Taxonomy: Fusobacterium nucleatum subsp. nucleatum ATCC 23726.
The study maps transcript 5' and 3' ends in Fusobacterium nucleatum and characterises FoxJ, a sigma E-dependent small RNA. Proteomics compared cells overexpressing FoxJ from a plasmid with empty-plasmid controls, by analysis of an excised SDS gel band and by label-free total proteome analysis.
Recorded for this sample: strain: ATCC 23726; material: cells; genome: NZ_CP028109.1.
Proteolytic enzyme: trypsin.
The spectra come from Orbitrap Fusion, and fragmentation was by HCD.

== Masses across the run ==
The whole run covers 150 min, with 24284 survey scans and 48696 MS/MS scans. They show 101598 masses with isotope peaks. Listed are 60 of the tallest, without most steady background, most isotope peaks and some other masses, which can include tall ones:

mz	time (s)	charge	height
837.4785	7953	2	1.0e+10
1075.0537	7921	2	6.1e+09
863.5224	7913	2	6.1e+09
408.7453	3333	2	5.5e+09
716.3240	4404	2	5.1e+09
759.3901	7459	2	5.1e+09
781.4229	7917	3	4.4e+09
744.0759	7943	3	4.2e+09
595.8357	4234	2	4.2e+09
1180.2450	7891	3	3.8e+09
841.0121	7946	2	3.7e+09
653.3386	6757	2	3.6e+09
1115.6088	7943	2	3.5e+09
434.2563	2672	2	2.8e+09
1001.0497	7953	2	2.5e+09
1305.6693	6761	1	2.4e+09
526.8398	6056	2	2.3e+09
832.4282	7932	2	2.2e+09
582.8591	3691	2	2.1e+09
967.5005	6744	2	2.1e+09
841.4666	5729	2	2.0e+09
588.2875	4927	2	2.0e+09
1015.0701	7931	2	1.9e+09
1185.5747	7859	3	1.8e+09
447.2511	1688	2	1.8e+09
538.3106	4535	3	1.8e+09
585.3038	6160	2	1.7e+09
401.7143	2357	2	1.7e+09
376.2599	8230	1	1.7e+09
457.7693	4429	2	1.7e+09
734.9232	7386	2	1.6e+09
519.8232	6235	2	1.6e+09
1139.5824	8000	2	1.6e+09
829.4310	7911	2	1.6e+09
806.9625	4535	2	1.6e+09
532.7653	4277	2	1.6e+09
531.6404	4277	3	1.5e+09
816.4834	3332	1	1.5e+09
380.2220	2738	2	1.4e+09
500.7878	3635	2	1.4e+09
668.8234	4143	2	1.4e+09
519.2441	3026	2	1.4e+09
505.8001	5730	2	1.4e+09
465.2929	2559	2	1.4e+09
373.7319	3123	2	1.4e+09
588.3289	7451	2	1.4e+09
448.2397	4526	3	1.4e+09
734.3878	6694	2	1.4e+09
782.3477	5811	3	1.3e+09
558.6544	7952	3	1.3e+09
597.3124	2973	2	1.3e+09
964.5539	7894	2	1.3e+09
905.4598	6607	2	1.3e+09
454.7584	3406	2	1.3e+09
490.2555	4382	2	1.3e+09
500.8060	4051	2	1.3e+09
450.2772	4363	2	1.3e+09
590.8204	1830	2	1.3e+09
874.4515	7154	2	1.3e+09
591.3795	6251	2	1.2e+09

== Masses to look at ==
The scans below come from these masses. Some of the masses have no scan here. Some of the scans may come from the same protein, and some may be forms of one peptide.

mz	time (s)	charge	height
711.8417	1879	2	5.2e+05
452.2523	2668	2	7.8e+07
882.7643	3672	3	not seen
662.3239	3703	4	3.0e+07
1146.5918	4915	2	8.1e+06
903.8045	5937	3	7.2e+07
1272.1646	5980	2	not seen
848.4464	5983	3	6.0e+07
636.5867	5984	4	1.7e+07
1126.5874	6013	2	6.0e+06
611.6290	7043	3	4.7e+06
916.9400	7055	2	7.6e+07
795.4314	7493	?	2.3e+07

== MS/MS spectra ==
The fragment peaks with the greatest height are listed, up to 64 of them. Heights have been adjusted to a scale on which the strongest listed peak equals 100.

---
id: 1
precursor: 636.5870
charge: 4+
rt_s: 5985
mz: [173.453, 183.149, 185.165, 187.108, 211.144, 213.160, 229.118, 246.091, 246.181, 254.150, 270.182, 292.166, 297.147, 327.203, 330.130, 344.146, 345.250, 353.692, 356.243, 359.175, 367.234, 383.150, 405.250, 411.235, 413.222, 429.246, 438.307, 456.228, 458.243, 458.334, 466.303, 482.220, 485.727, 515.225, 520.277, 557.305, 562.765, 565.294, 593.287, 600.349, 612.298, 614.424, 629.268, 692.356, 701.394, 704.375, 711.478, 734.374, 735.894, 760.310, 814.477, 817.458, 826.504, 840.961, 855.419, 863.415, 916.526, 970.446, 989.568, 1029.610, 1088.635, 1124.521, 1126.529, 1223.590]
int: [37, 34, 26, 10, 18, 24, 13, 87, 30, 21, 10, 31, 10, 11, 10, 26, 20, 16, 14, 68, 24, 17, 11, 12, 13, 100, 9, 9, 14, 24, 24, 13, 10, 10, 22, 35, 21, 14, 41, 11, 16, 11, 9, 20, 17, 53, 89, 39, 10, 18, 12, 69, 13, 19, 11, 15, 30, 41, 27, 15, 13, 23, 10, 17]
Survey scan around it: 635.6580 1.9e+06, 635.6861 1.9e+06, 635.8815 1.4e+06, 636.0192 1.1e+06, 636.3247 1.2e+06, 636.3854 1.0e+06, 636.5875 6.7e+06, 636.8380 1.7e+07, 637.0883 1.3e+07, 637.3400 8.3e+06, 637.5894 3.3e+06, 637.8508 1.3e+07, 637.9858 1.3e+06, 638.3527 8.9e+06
Interpreted peaks: 246.181 [y(2)]; 254.150 [internal PGV]; 270.182 [internal GVL]; 292.166 [b(2)]; 330.130 [internal DDV]; 344.146 [internal IDD]; 345.250 [y(3)]; 356.243 [y(7)^2]; 359.175 [b(6)-17^2]; 367.234 [internal PGVL]; 383.150 [internal MNH]; 405.250 [b(3)]; 456.228 [internal PIMN]; 458.334 [y(4)]; 466.303 [internal PGVLV]; 482.220 [internal MNHV]; 515.225 [internal HVYD]; 520.277 [b(4)]; 593.287 [internal PIMNH]; 614.424 [y(6)]; 692.356 [internal PIMNHV]; 711.478 [y(7)]; 734.374 [b(6)]; 735.894 [y(13)^2]; 826.504 [y(8)]; 840.961 [y(15)^2]; 863.415 [b(7)]; 989.568 [y(9)]; 1088.635 [y(10)]
Best match: YKIDDVEPIMNHVYDPGVLVVK - 99%
From: Recombinase RecA (HMPREF0397_1072, D5RCY7)

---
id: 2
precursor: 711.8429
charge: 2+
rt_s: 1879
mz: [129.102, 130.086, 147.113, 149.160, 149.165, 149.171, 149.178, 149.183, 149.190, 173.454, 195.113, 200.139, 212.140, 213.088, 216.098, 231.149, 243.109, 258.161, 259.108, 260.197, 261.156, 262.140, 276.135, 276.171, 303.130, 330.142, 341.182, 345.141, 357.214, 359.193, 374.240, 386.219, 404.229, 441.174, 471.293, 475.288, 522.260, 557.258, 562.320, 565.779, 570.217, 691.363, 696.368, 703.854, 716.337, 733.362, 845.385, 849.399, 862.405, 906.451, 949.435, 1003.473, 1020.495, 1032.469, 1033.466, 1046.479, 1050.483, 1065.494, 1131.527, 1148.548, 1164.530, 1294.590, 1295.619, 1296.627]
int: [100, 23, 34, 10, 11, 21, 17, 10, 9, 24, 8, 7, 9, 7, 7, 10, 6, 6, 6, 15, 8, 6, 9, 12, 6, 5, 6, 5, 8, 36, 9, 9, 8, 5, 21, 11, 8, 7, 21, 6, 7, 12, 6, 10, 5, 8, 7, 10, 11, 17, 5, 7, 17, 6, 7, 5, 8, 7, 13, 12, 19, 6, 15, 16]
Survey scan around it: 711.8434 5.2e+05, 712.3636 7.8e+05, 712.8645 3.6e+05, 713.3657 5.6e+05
Interpreted peaks: 129.102 [y(1)-18]; 130.086 [y(1)-17]; 147.113 [y(1)]; 212.140 [b(2)-18]; 262.140 [y(2)]; 341.182 [b(3)-18]; 359.193 [b(3)]; 522.260 [y(4)]; 557.258 [b(5)-17]; 849.399 [y(7)]; 1046.479 [b(9)-18]; 1294.590 [y(11)]
Best match: KTETNPETYPDK - 99%
From: Recombinase RecA (HMPREF0397_1072, D5RCY7)

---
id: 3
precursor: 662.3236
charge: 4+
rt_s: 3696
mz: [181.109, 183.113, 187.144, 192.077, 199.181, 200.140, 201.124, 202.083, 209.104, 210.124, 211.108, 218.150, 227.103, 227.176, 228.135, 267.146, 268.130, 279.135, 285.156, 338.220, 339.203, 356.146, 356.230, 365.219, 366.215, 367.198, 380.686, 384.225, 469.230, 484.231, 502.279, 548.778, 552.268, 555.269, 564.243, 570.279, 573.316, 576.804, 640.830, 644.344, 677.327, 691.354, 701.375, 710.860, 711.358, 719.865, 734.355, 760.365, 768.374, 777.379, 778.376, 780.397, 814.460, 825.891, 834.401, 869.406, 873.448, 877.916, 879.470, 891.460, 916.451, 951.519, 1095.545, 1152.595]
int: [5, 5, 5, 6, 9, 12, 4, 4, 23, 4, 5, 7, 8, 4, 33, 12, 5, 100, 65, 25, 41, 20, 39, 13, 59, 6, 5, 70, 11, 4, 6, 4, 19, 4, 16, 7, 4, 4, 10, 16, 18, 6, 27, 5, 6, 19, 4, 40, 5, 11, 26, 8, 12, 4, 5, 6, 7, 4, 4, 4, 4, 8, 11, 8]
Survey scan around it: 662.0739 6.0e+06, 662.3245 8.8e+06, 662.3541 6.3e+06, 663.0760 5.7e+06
Interpreted peaks: 181.109 [a(2)]; 183.113 [y(3)^2]; 200.140 [y(2)-18]; 201.124 [y(2)-17]; 209.104 [b(2)]; 218.150 [y(2)]; 356.146 [internal PEE]; 365.219 [y(3)]; 380.686 [b(7)-18^2]; 469.230 [internal PEEL]; 502.279 [y(4)]; 564.243 [b(5)]; 570.279 [internal PEELT]; 573.316 [y(5)]; 576.804 [y(11)^2]; 640.830 [y(13)^2]; 677.327 [b(6)]; 691.354 [y(14)^2]; 701.375 [y(7)]; 710.860 [y(15)-18^2]; 711.358 [y(15)-17^2]; 719.865 [y(15)^2]; 760.365 [b(7)-18]; 768.374 [y(16)-18^2]; 777.379 [y(16)^2]; 778.376 [b(7)]; 814.460 [y(8)]; 825.891 [y(17)-17^2]; 834.401 [y(17)^2]; 869.406 [y(18)-17^2]; 873.448 [b(8)-18]; 877.916 [y(18)^2]; 891.460 [b(8)]; 951.519 [y(9)]; 1152.595 [y(11)]
Best match: AHPEELTISNN(+0.98)GTGASNHIGAAHFAK via the M+1 peak - 90%
From: Recombinase RecA (HMPREF0397_1072, D5RCY7)

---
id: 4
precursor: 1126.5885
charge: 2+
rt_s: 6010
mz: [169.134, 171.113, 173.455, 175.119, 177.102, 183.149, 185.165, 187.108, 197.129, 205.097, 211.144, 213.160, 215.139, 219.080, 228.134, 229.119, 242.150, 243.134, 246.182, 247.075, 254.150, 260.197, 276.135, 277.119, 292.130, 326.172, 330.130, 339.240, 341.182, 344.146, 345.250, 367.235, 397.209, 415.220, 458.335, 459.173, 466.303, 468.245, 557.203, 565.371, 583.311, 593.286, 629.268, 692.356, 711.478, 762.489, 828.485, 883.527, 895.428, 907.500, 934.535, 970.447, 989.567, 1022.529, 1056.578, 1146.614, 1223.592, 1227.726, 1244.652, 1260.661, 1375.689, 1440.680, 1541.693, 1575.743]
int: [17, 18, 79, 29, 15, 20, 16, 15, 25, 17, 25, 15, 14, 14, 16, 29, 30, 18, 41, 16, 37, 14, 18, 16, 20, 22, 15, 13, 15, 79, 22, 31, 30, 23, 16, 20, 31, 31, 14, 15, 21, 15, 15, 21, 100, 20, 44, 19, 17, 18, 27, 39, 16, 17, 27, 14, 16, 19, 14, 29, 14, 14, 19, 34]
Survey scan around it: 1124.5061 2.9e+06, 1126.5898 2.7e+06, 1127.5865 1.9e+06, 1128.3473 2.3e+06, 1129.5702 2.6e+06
Compared with scan 1, this peptide measures about 291.16 Da lighter. The peaks in common include scan 1's y(2), y(3), y(4), y(7) and y(9). Moved by the same mass: that scan's b(4) to 229.119 (b(2) here).
Interpreted peaks: 229.119 [b(2)]; 246.182 [y(2)]; 254.150 [internal PGV]; 326.172 [internal VEP]; 330.130 [internal DDV]; 344.146 [b(3)]; 345.250 [y(3)]; 367.235 [internal PGVL]; 458.335 [y(4)]; 459.173 [internal DDVE]; 466.303 [internal PGVLV]; 565.371 [internal PGVLVV]; 593.286 [internal PIMNH]; 692.356 [internal PIMNHV]; 711.478 [y(7)]; 895.428 [b(8)-18]; 989.567 [y(9)]; 1541.693 [b(13)]
Best match: IDDVEPIMNHVYDPGVLVVK - 90%
From: Recombinase RecA (HMPREF0397_1072, D5RCY7)

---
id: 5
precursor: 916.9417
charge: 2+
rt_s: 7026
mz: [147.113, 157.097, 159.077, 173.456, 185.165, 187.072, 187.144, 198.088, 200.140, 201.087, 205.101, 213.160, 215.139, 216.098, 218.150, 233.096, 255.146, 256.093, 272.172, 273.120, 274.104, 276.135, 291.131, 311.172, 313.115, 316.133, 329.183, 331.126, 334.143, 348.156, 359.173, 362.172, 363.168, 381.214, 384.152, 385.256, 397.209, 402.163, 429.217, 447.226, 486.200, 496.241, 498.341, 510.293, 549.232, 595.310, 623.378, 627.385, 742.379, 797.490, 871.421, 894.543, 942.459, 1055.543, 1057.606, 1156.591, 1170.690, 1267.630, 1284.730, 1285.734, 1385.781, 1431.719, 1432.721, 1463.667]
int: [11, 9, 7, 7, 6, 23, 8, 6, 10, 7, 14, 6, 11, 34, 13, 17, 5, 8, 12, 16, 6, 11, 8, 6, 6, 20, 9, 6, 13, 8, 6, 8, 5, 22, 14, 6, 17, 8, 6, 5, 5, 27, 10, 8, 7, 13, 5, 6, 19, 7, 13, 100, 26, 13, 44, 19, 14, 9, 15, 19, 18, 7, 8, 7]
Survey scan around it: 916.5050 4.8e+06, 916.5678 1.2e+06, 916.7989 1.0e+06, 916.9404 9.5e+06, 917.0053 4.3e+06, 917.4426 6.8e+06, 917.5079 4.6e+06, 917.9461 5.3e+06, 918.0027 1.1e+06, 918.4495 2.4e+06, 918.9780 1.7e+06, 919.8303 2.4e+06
Interpreted peaks: 147.113 [y(1)]; 159.077 [a(2)]; 187.072 [b(2)]; 200.140 [y(2)-18]; 218.150 [y(2)]; 256.093 [b(3)-18]; 274.104 [b(3)]; 313.115 [internal DSQ-18]; 331.126 [internal DSQ]; 348.156 [internal AEF]; 362.172 [internal FVD]; 363.168 [internal SQF]; 381.214 [y(3)]; 384.152 [b(4)-18]; 402.163 [b(4)]; 496.241 [y(4)]; 549.232 [b(5)]; 595.310 [y(5)]; 742.379 [y(6)]; 871.421 [y(7)]; 942.459 [y(8)]; 1055.543 [y(9)]; 1156.591 [y(10)]; 1267.630 [y(11)-17]; 1431.719 [y(12)]; 1432.721 [y(12)+i]
Best match: ADSQFQTLAEFVDYAK - 99%
From: Recombinase RecA (HMPREF0397_1072, D5RCY7)
Probable second peptide in the scan: TMTLTNLYPGIEILPR (2+, m/z 916.50): 233.096 [b(2)]; 272.172 [y(2)]; 334.143 [b(3)]; 385.256 [y(3)]; 447.226 [b(4)]; 498.341 [y(4)]; 627.385 [y(5)]; 797.490 [y(7)]; 894.543 [y(8)]; 1057.606 [y(9)]; 1170.690 [y(10)]; 1284.730 [y(11)]; 1385.781 [y(12)]

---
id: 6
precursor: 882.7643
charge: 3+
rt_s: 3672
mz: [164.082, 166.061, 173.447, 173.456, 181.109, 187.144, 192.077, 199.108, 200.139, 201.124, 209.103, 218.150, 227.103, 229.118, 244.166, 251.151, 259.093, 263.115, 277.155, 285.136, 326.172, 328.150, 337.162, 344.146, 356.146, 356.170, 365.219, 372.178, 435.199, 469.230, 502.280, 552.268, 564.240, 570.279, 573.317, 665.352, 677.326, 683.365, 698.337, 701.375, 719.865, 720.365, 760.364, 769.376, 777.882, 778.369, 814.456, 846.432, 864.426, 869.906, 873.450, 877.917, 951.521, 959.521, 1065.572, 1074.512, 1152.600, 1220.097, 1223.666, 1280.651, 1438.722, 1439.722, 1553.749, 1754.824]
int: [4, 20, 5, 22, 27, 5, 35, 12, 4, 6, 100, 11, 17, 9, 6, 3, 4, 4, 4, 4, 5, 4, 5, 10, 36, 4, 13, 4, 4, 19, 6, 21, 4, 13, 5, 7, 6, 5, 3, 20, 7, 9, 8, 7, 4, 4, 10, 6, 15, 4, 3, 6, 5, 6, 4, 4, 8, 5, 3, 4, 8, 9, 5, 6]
Interpreted peaks: 181.109 [a(2)]; 199.108 [internal PE-28]; 200.139 [y(2)-18]; 201.124 [y(2)-17]; 209.103 [b(2)]; 218.150 [y(2)]; 227.103 [internal PE]; 251.151 [internal HI]; 259.093 [internal EE]; 285.136 [internal HF]; 337.162 [internal GAAH]; 356.146 [internal PEE]; 356.170 [internal AHF]; 365.219 [y(3)]; 372.178 [internal EEL]; 435.199 [b(4)]; 469.230 [internal PEEL]; 502.280 [y(4)]; 564.240 [b(5)]; 570.279 [internal PEELT]; 573.317 [y(5)]; 677.326 [b(6)]; 683.365 [internal PEELTI]; 701.375 [y(7)]; 719.865 [y(15)^2]; 720.365 [y(15)^2+i]; 760.364 [b(7)-18]; 778.369 [b(7)]; 814.456 [y(8)]; 873.450 [b(8)-18]; 877.917 [y(18)^2]; 951.521 [y(9)]; 1065.572 [y(10)]; 1152.600 [y(11)]; 1280.651 [y(13)]; 1438.722 [y(15)]; 1439.722 [y(15)+i]; 1553.749 [y(16)]; 1754.824 [y(18)]
Best match: AHPEELTISNN(+0.98)GTGASNHIGAAHFAK via the M+1 peak - 90%
From: Recombinase RecA (HMPREF0397_1072, D5RCY7)

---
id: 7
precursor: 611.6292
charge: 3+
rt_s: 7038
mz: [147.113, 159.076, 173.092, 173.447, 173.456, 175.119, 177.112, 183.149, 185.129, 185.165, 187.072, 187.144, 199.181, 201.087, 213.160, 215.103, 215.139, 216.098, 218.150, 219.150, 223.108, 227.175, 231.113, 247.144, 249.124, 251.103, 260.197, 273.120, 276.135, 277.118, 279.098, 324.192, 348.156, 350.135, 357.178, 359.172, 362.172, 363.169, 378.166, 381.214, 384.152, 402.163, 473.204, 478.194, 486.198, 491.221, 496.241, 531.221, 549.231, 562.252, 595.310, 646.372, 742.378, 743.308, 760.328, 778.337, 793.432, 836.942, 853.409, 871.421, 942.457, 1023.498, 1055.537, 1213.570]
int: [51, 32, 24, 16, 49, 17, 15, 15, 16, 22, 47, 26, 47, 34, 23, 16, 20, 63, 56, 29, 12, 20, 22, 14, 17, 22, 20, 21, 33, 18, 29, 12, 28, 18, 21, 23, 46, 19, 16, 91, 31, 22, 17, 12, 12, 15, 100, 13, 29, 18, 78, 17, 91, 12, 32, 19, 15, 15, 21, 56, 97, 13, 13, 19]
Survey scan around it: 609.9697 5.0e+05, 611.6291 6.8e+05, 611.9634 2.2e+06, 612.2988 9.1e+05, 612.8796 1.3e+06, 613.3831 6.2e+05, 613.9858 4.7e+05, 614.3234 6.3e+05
The same neutral mass as scan 5, at another charge and at about the same time. The peaks in common include scan 5's y(2), y(3), y(4), y(5), y(6), y(7), y(8) and y(9).
Interpreted peaks: 147.113 [y(1)]; 159.076 [a(2)]; 173.092 [internal AE-28]; 185.129 [internal LA]; 187.072 [b(2)]; 187.144 [internal TL-28]; 201.087 [internal AE]; 215.103 [internal VD]; 215.139 [internal TL]; 216.098 [internal SQ]; 218.150 [y(2)]; 219.150 [internal FV-28]; 247.144 [internal FV]; 249.124 [internal EF-28]; 251.103 [internal DY-28]; 276.135 [internal QF]; 277.118 [internal EF]; 279.098 [internal DY]; 348.156 [internal AEF]; 350.135 [internal DYA]; 362.172 [internal FVD]; 363.169 [internal SQF]; 378.166 [internal VDY]; 381.214 [y(3)]; 384.152 [b(4)-18]; 402.163 [b(4)]; 478.194 [internal DSQF]; 496.241 [y(4)]; 531.221 [b(5)-18]; 549.231 [b(5)]; 595.310 [y(5)]; 742.378 [y(6)]; 760.328 [b(7)-18]; 778.337 [b(7)]; 853.409 [y(7)-18]; 871.421 [y(7)]; 942.457 [y(8)]; 1055.537 [y(9)]
Best match: ADSQFQTLAEFVDYAK - 99%
From: Recombinase RecA (HMPREF0397_1072, D5RCY7)

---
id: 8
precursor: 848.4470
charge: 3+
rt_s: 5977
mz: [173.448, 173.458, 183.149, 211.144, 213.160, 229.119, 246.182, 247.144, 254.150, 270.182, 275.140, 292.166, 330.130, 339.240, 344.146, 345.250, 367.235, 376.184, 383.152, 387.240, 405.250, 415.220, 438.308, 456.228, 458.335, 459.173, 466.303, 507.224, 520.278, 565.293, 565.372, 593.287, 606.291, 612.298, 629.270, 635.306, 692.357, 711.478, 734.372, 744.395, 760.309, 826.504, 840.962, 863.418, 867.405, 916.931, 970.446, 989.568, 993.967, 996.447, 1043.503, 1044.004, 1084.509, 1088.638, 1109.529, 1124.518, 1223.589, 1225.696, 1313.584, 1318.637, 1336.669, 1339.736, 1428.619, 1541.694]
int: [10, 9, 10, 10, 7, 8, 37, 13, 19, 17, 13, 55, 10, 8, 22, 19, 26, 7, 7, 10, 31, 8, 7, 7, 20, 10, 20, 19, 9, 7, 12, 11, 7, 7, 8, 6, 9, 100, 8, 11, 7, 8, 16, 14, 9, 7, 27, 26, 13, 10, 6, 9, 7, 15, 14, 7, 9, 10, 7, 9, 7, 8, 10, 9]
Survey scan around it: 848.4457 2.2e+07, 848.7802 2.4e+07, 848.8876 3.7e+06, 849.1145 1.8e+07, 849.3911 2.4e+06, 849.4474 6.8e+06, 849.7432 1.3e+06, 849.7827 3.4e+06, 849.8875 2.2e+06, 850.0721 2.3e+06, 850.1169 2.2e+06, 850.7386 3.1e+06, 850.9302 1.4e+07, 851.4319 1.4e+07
The same neutral mass as scan 1, at another charge and at about the same time. The peaks in common include that scan's y(2), y(3), y(4), y(7), y(8), y(9), y(10) and y(15)^2.
Interpreted peaks: 183.149 [internal PI-28]; 211.144 [internal PI]; 213.160 [internal VL]; 229.119 [internal ID]; 246.182 [y(2)]; 254.150 [internal PGV]; 270.182 [internal GVL]; 275.140 [b(2)-17]; 292.166 [b(2)]; 330.130 [internal DDV]; 344.146 [internal IDD]; 345.250 [y(3)]; 367.235 [internal PGVL]; 383.152 [internal MNH]; 387.240 [b(3)-18]; 405.250 [b(3)]; 456.228 [internal PIMN]; 458.335 [y(4)]; 459.173 [internal DDVE]; 466.303 [internal PGVLV]; 520.278 [b(4)]; 565.372 [internal PGVLVV]; 593.287 [internal PIMNH]; 635.306 [b(5)]; 692.357 [internal PIMNHV]; 711.478 [y(7)]; 734.372 [b(6)]; 826.504 [y(8)]; 840.962 [y(15)^2]; 863.418 [b(7)]; 916.931 [b(15)^2]; 989.568 [y(9)]; 993.967 [b(17)^2]; 1043.503 [b(18)^2]; 1044.004 [b(18)^2+i]; 1088.638 [y(10)]; 1225.696 [y(11)]; 1318.637 [b(11)]; 1339.736 [y(12)]
Best match: YKIDDVEPIMNHVYDPGVLVVK - 99%
From: Recombinase RecA (HMPREF0397_1072, D5RCY7)

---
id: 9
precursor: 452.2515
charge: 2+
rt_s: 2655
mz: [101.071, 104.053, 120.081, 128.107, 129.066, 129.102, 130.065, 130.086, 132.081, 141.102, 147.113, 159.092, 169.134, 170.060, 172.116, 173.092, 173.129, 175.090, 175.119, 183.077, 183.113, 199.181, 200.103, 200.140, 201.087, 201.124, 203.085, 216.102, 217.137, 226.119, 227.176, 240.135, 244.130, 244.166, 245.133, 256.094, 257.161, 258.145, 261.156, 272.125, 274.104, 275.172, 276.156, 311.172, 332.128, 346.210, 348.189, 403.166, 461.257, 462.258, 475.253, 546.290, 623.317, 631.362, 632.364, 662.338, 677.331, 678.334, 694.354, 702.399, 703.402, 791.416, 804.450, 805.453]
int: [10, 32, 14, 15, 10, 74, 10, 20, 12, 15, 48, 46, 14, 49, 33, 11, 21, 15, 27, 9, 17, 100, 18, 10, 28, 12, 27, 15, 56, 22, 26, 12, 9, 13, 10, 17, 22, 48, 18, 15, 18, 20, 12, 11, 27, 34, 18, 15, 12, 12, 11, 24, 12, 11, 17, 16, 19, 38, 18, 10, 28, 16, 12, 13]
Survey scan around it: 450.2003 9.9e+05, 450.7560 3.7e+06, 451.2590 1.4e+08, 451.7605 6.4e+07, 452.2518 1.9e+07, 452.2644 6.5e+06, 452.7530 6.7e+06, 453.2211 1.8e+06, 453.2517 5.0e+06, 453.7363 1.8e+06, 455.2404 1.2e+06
Interpreted peaks: 101.071 [imm(Q)]; 104.053 [imm(M)]; 129.102 [y(1)-18]; 130.086 [y(1)-17]; 147.113 [y(1)]; 199.181 [a(2)]; 227.176 [b(2)]; 257.161 [y(2)-18]; 258.145 [y(2)-17]; 272.125 [internal AEA]; 275.172 [y(2)]; 332.128 [internal MAE]; 346.210 [y(3)]; 403.166 [internal MAEA]; 475.253 [y(4)]; 546.290 [y(5)]; 677.331 [y(6)]
Best match: ILMAEAQK - 99%
From: Recombinase RecA (HMPREF0397_1072, D5RCY7)

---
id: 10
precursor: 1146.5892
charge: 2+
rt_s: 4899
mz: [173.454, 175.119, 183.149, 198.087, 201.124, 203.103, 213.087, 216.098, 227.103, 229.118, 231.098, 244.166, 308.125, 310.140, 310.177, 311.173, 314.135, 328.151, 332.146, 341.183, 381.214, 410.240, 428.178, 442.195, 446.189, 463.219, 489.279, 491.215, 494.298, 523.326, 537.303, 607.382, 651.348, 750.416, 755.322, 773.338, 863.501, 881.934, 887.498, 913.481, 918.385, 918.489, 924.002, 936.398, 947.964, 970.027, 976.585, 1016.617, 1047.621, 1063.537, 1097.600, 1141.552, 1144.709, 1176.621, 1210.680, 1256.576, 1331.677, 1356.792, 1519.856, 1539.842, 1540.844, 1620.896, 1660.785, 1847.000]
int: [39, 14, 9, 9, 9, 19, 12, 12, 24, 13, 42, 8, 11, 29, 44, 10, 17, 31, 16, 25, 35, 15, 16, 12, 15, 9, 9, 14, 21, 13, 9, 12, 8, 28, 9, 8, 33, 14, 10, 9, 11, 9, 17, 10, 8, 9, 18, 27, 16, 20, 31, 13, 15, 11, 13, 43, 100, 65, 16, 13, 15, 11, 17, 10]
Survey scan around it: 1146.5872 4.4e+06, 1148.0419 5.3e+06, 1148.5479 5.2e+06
Interpreted peaks: 203.103 [a(2)]; 213.087 [b(2)-18]; 231.098 [b(2)]; 310.140 [internal PET-18]; 310.177 [y(2)]; 311.173 [internal PVN]; 314.135 [b(3)-18]; 328.151 [internal PET]; 332.146 [b(3)]; 341.183 [internal PDK]; 381.214 [y(3)]; 410.240 [internal PVNV]; 428.178 [b(4)-18]; 442.195 [internal ETNP]; 446.189 [b(4)]; 491.215 [internal PETY]; 494.298 [y(4)]; 523.326 [internal PVNVI]; 537.303 [internal PDKPV]; 607.382 [y(5)]; 651.348 [internal PDKPVN]; 755.322 [b(7)-18]; 773.338 [b(7)]; 918.385 [b(8)-18]; 924.002 [y(16)^2]; 936.398 [b(8)]; 1016.617 [y(9)]; 1144.709 [y(10)]; 1356.792 [y(12)]; 1519.856 [y(13)]; 1620.896 [y(14)]; 1847.000 [y(16)]
Best match: TETNPETYPDKPVNVIIAYK - 99%
From: Recombinase RecA (HMPREF0397_1072, D5RCY7)

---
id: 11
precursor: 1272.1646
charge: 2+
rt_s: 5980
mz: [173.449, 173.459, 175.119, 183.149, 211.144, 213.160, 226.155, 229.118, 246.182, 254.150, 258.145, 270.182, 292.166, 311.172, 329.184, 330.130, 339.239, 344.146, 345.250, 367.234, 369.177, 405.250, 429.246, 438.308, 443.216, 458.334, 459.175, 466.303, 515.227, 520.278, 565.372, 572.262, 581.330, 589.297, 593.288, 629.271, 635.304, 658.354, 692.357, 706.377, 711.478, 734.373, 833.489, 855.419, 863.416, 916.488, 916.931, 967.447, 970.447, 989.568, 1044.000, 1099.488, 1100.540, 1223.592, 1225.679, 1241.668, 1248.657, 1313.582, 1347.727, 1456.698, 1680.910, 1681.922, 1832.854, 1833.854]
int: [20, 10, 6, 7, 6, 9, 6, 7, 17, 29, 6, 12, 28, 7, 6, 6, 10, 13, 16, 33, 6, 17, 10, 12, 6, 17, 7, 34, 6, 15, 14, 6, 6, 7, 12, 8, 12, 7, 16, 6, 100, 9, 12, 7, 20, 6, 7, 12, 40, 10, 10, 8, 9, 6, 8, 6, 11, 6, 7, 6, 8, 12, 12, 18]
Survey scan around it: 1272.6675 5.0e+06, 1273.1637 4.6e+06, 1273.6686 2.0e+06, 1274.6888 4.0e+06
Same neutral mass as scan 1, at another charge and at about the same time. Shared peaks include scan 1's b(4), b(6), b(7), y(2), y(3), y(4), y(7) and y(9).
Interpreted peaks: 246.182 [y(2)]; 254.150 [internal PGV]; 270.182 [internal GVL]; 292.166 [b(2)]; 330.130 [internal DDV]; 344.146 [internal IDD]; 345.250 [y(3)]; 367.234 [internal PGVL]; 369.177 [internal DPGV]; 405.250 [b(3)]; 443.216 [internal IDDV]; 458.334 [y(4)]; 459.175 [internal DDVE]; 466.303 [internal PGVLV]; 515.227 [internal HVYD]; 520.278 [b(4)]; 565.372 [internal PGVLVV]; 593.288 [internal PIMNH]; 635.304 [b(5)]; 692.357 [internal PIMNHV]; 706.377 [a(6)]; 711.478 [y(7)]; 734.373 [b(6)]; 863.416 [b(7)]; 916.931 [b(15)^2]; 989.568 [y(9)]; 1680.910 [y(15)]; 1681.922 [y(15)+i]; 1832.854 [b(15)]; 1833.854 [b(15)+i]
Best match: YKIDDVEPIMNHVYDPGVLVVK - 99%
From: Recombinase RecA (HMPREF0397_1072, D5RCY7)

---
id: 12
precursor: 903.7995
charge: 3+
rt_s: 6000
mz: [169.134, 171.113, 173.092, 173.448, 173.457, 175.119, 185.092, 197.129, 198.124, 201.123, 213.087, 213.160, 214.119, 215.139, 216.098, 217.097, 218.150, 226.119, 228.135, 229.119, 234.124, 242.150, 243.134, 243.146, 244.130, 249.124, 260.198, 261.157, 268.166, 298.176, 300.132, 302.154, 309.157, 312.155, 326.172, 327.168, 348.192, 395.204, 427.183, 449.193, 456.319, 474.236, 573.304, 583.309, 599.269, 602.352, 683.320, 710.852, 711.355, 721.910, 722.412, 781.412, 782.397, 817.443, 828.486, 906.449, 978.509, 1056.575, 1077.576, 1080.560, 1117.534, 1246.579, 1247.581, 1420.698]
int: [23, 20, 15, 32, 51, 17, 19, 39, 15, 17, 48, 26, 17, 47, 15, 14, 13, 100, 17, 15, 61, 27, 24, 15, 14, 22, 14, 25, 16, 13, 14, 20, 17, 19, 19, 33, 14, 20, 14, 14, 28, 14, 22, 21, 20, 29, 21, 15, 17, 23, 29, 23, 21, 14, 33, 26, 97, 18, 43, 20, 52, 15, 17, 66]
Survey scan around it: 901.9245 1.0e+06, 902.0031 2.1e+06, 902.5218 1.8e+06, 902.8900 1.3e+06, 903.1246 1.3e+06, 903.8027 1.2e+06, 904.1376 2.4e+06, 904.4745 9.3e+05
Interpreted peaks: 201.123 [y(2)-17]; 218.150 [y(2)]; 234.124 [a(2)]; 710.852 [y(14)^2]; 711.355 [y(14)^2+i]; 781.412 [y(7)]; 1080.560 [y(10)]; 1420.698 [y(14)]
Best match: NFPQTFVIVN(+0.98)KPGADGEIGYTELAK - 30% or NFPQTFVIVNKPGADGEIGYTELAK via the M+1 peak - 15% or N(+0.98)FPQTFVIVNKPGADGEIGYTELAK - 10%
From: Recombinase RecA (HMPREF0397_1072, D5RCY7), if the peptide is right

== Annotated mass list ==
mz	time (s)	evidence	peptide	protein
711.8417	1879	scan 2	KTETNPETYPDK	Recombinase RecA (D5RCY7)
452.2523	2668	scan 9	ILMAEAQK	Recombinase RecA (D5RCY7)
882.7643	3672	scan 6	AHPEELTISNN(+0.98)GTGASNHIGAAHFAK via the M+1 peak	Recombinase RecA (D5RCY7)
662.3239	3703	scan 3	AHPEELTISNN(+0.98)GTGASNHIGAAHFAK via the M+1 peak	Recombinase RecA (D5RCY7)
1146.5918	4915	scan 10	TETNPETYPDKPVNVIIAYK	Recombinase RecA (D5RCY7)
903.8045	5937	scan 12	NFPQTFVIVN(+0.98)KPGADGEIGYTELAK (only a guess)	Recombinase RecA (D5RCY7), if the peptide is right
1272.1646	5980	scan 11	YKIDDVEPIMNHVYDPGVLVVK	Recombinase RecA (D5RCY7)
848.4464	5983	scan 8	YKIDDVEPIMNHVYDPGVLVVK	Recombinase RecA (D5RCY7)
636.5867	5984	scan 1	YKIDDVEPIMNHVYDPGVLVVK	Recombinase RecA (D5RCY7)
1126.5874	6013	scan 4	IDDVEPIMNHVYDPGVLVVK	Recombinase RecA (D5RCY7)
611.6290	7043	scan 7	ADSQFQTLAEFVDYAK	Recombinase RecA (D5RCY7)
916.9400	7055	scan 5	ADSQFQTLAEFVDYAK	Recombinase RecA (D5RCY7)
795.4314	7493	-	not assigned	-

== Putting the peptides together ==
- Scans 1, 2, 3, 4, 5, 6, 7, 8, 9, 10 and 11: 7 peptides of Recombinase RecA (HMPREF0397_1072, D5RCY7). These scans cover residues 25-45, 56-63 and 115-178 of its 325 residues. Scan 12 may belong here too.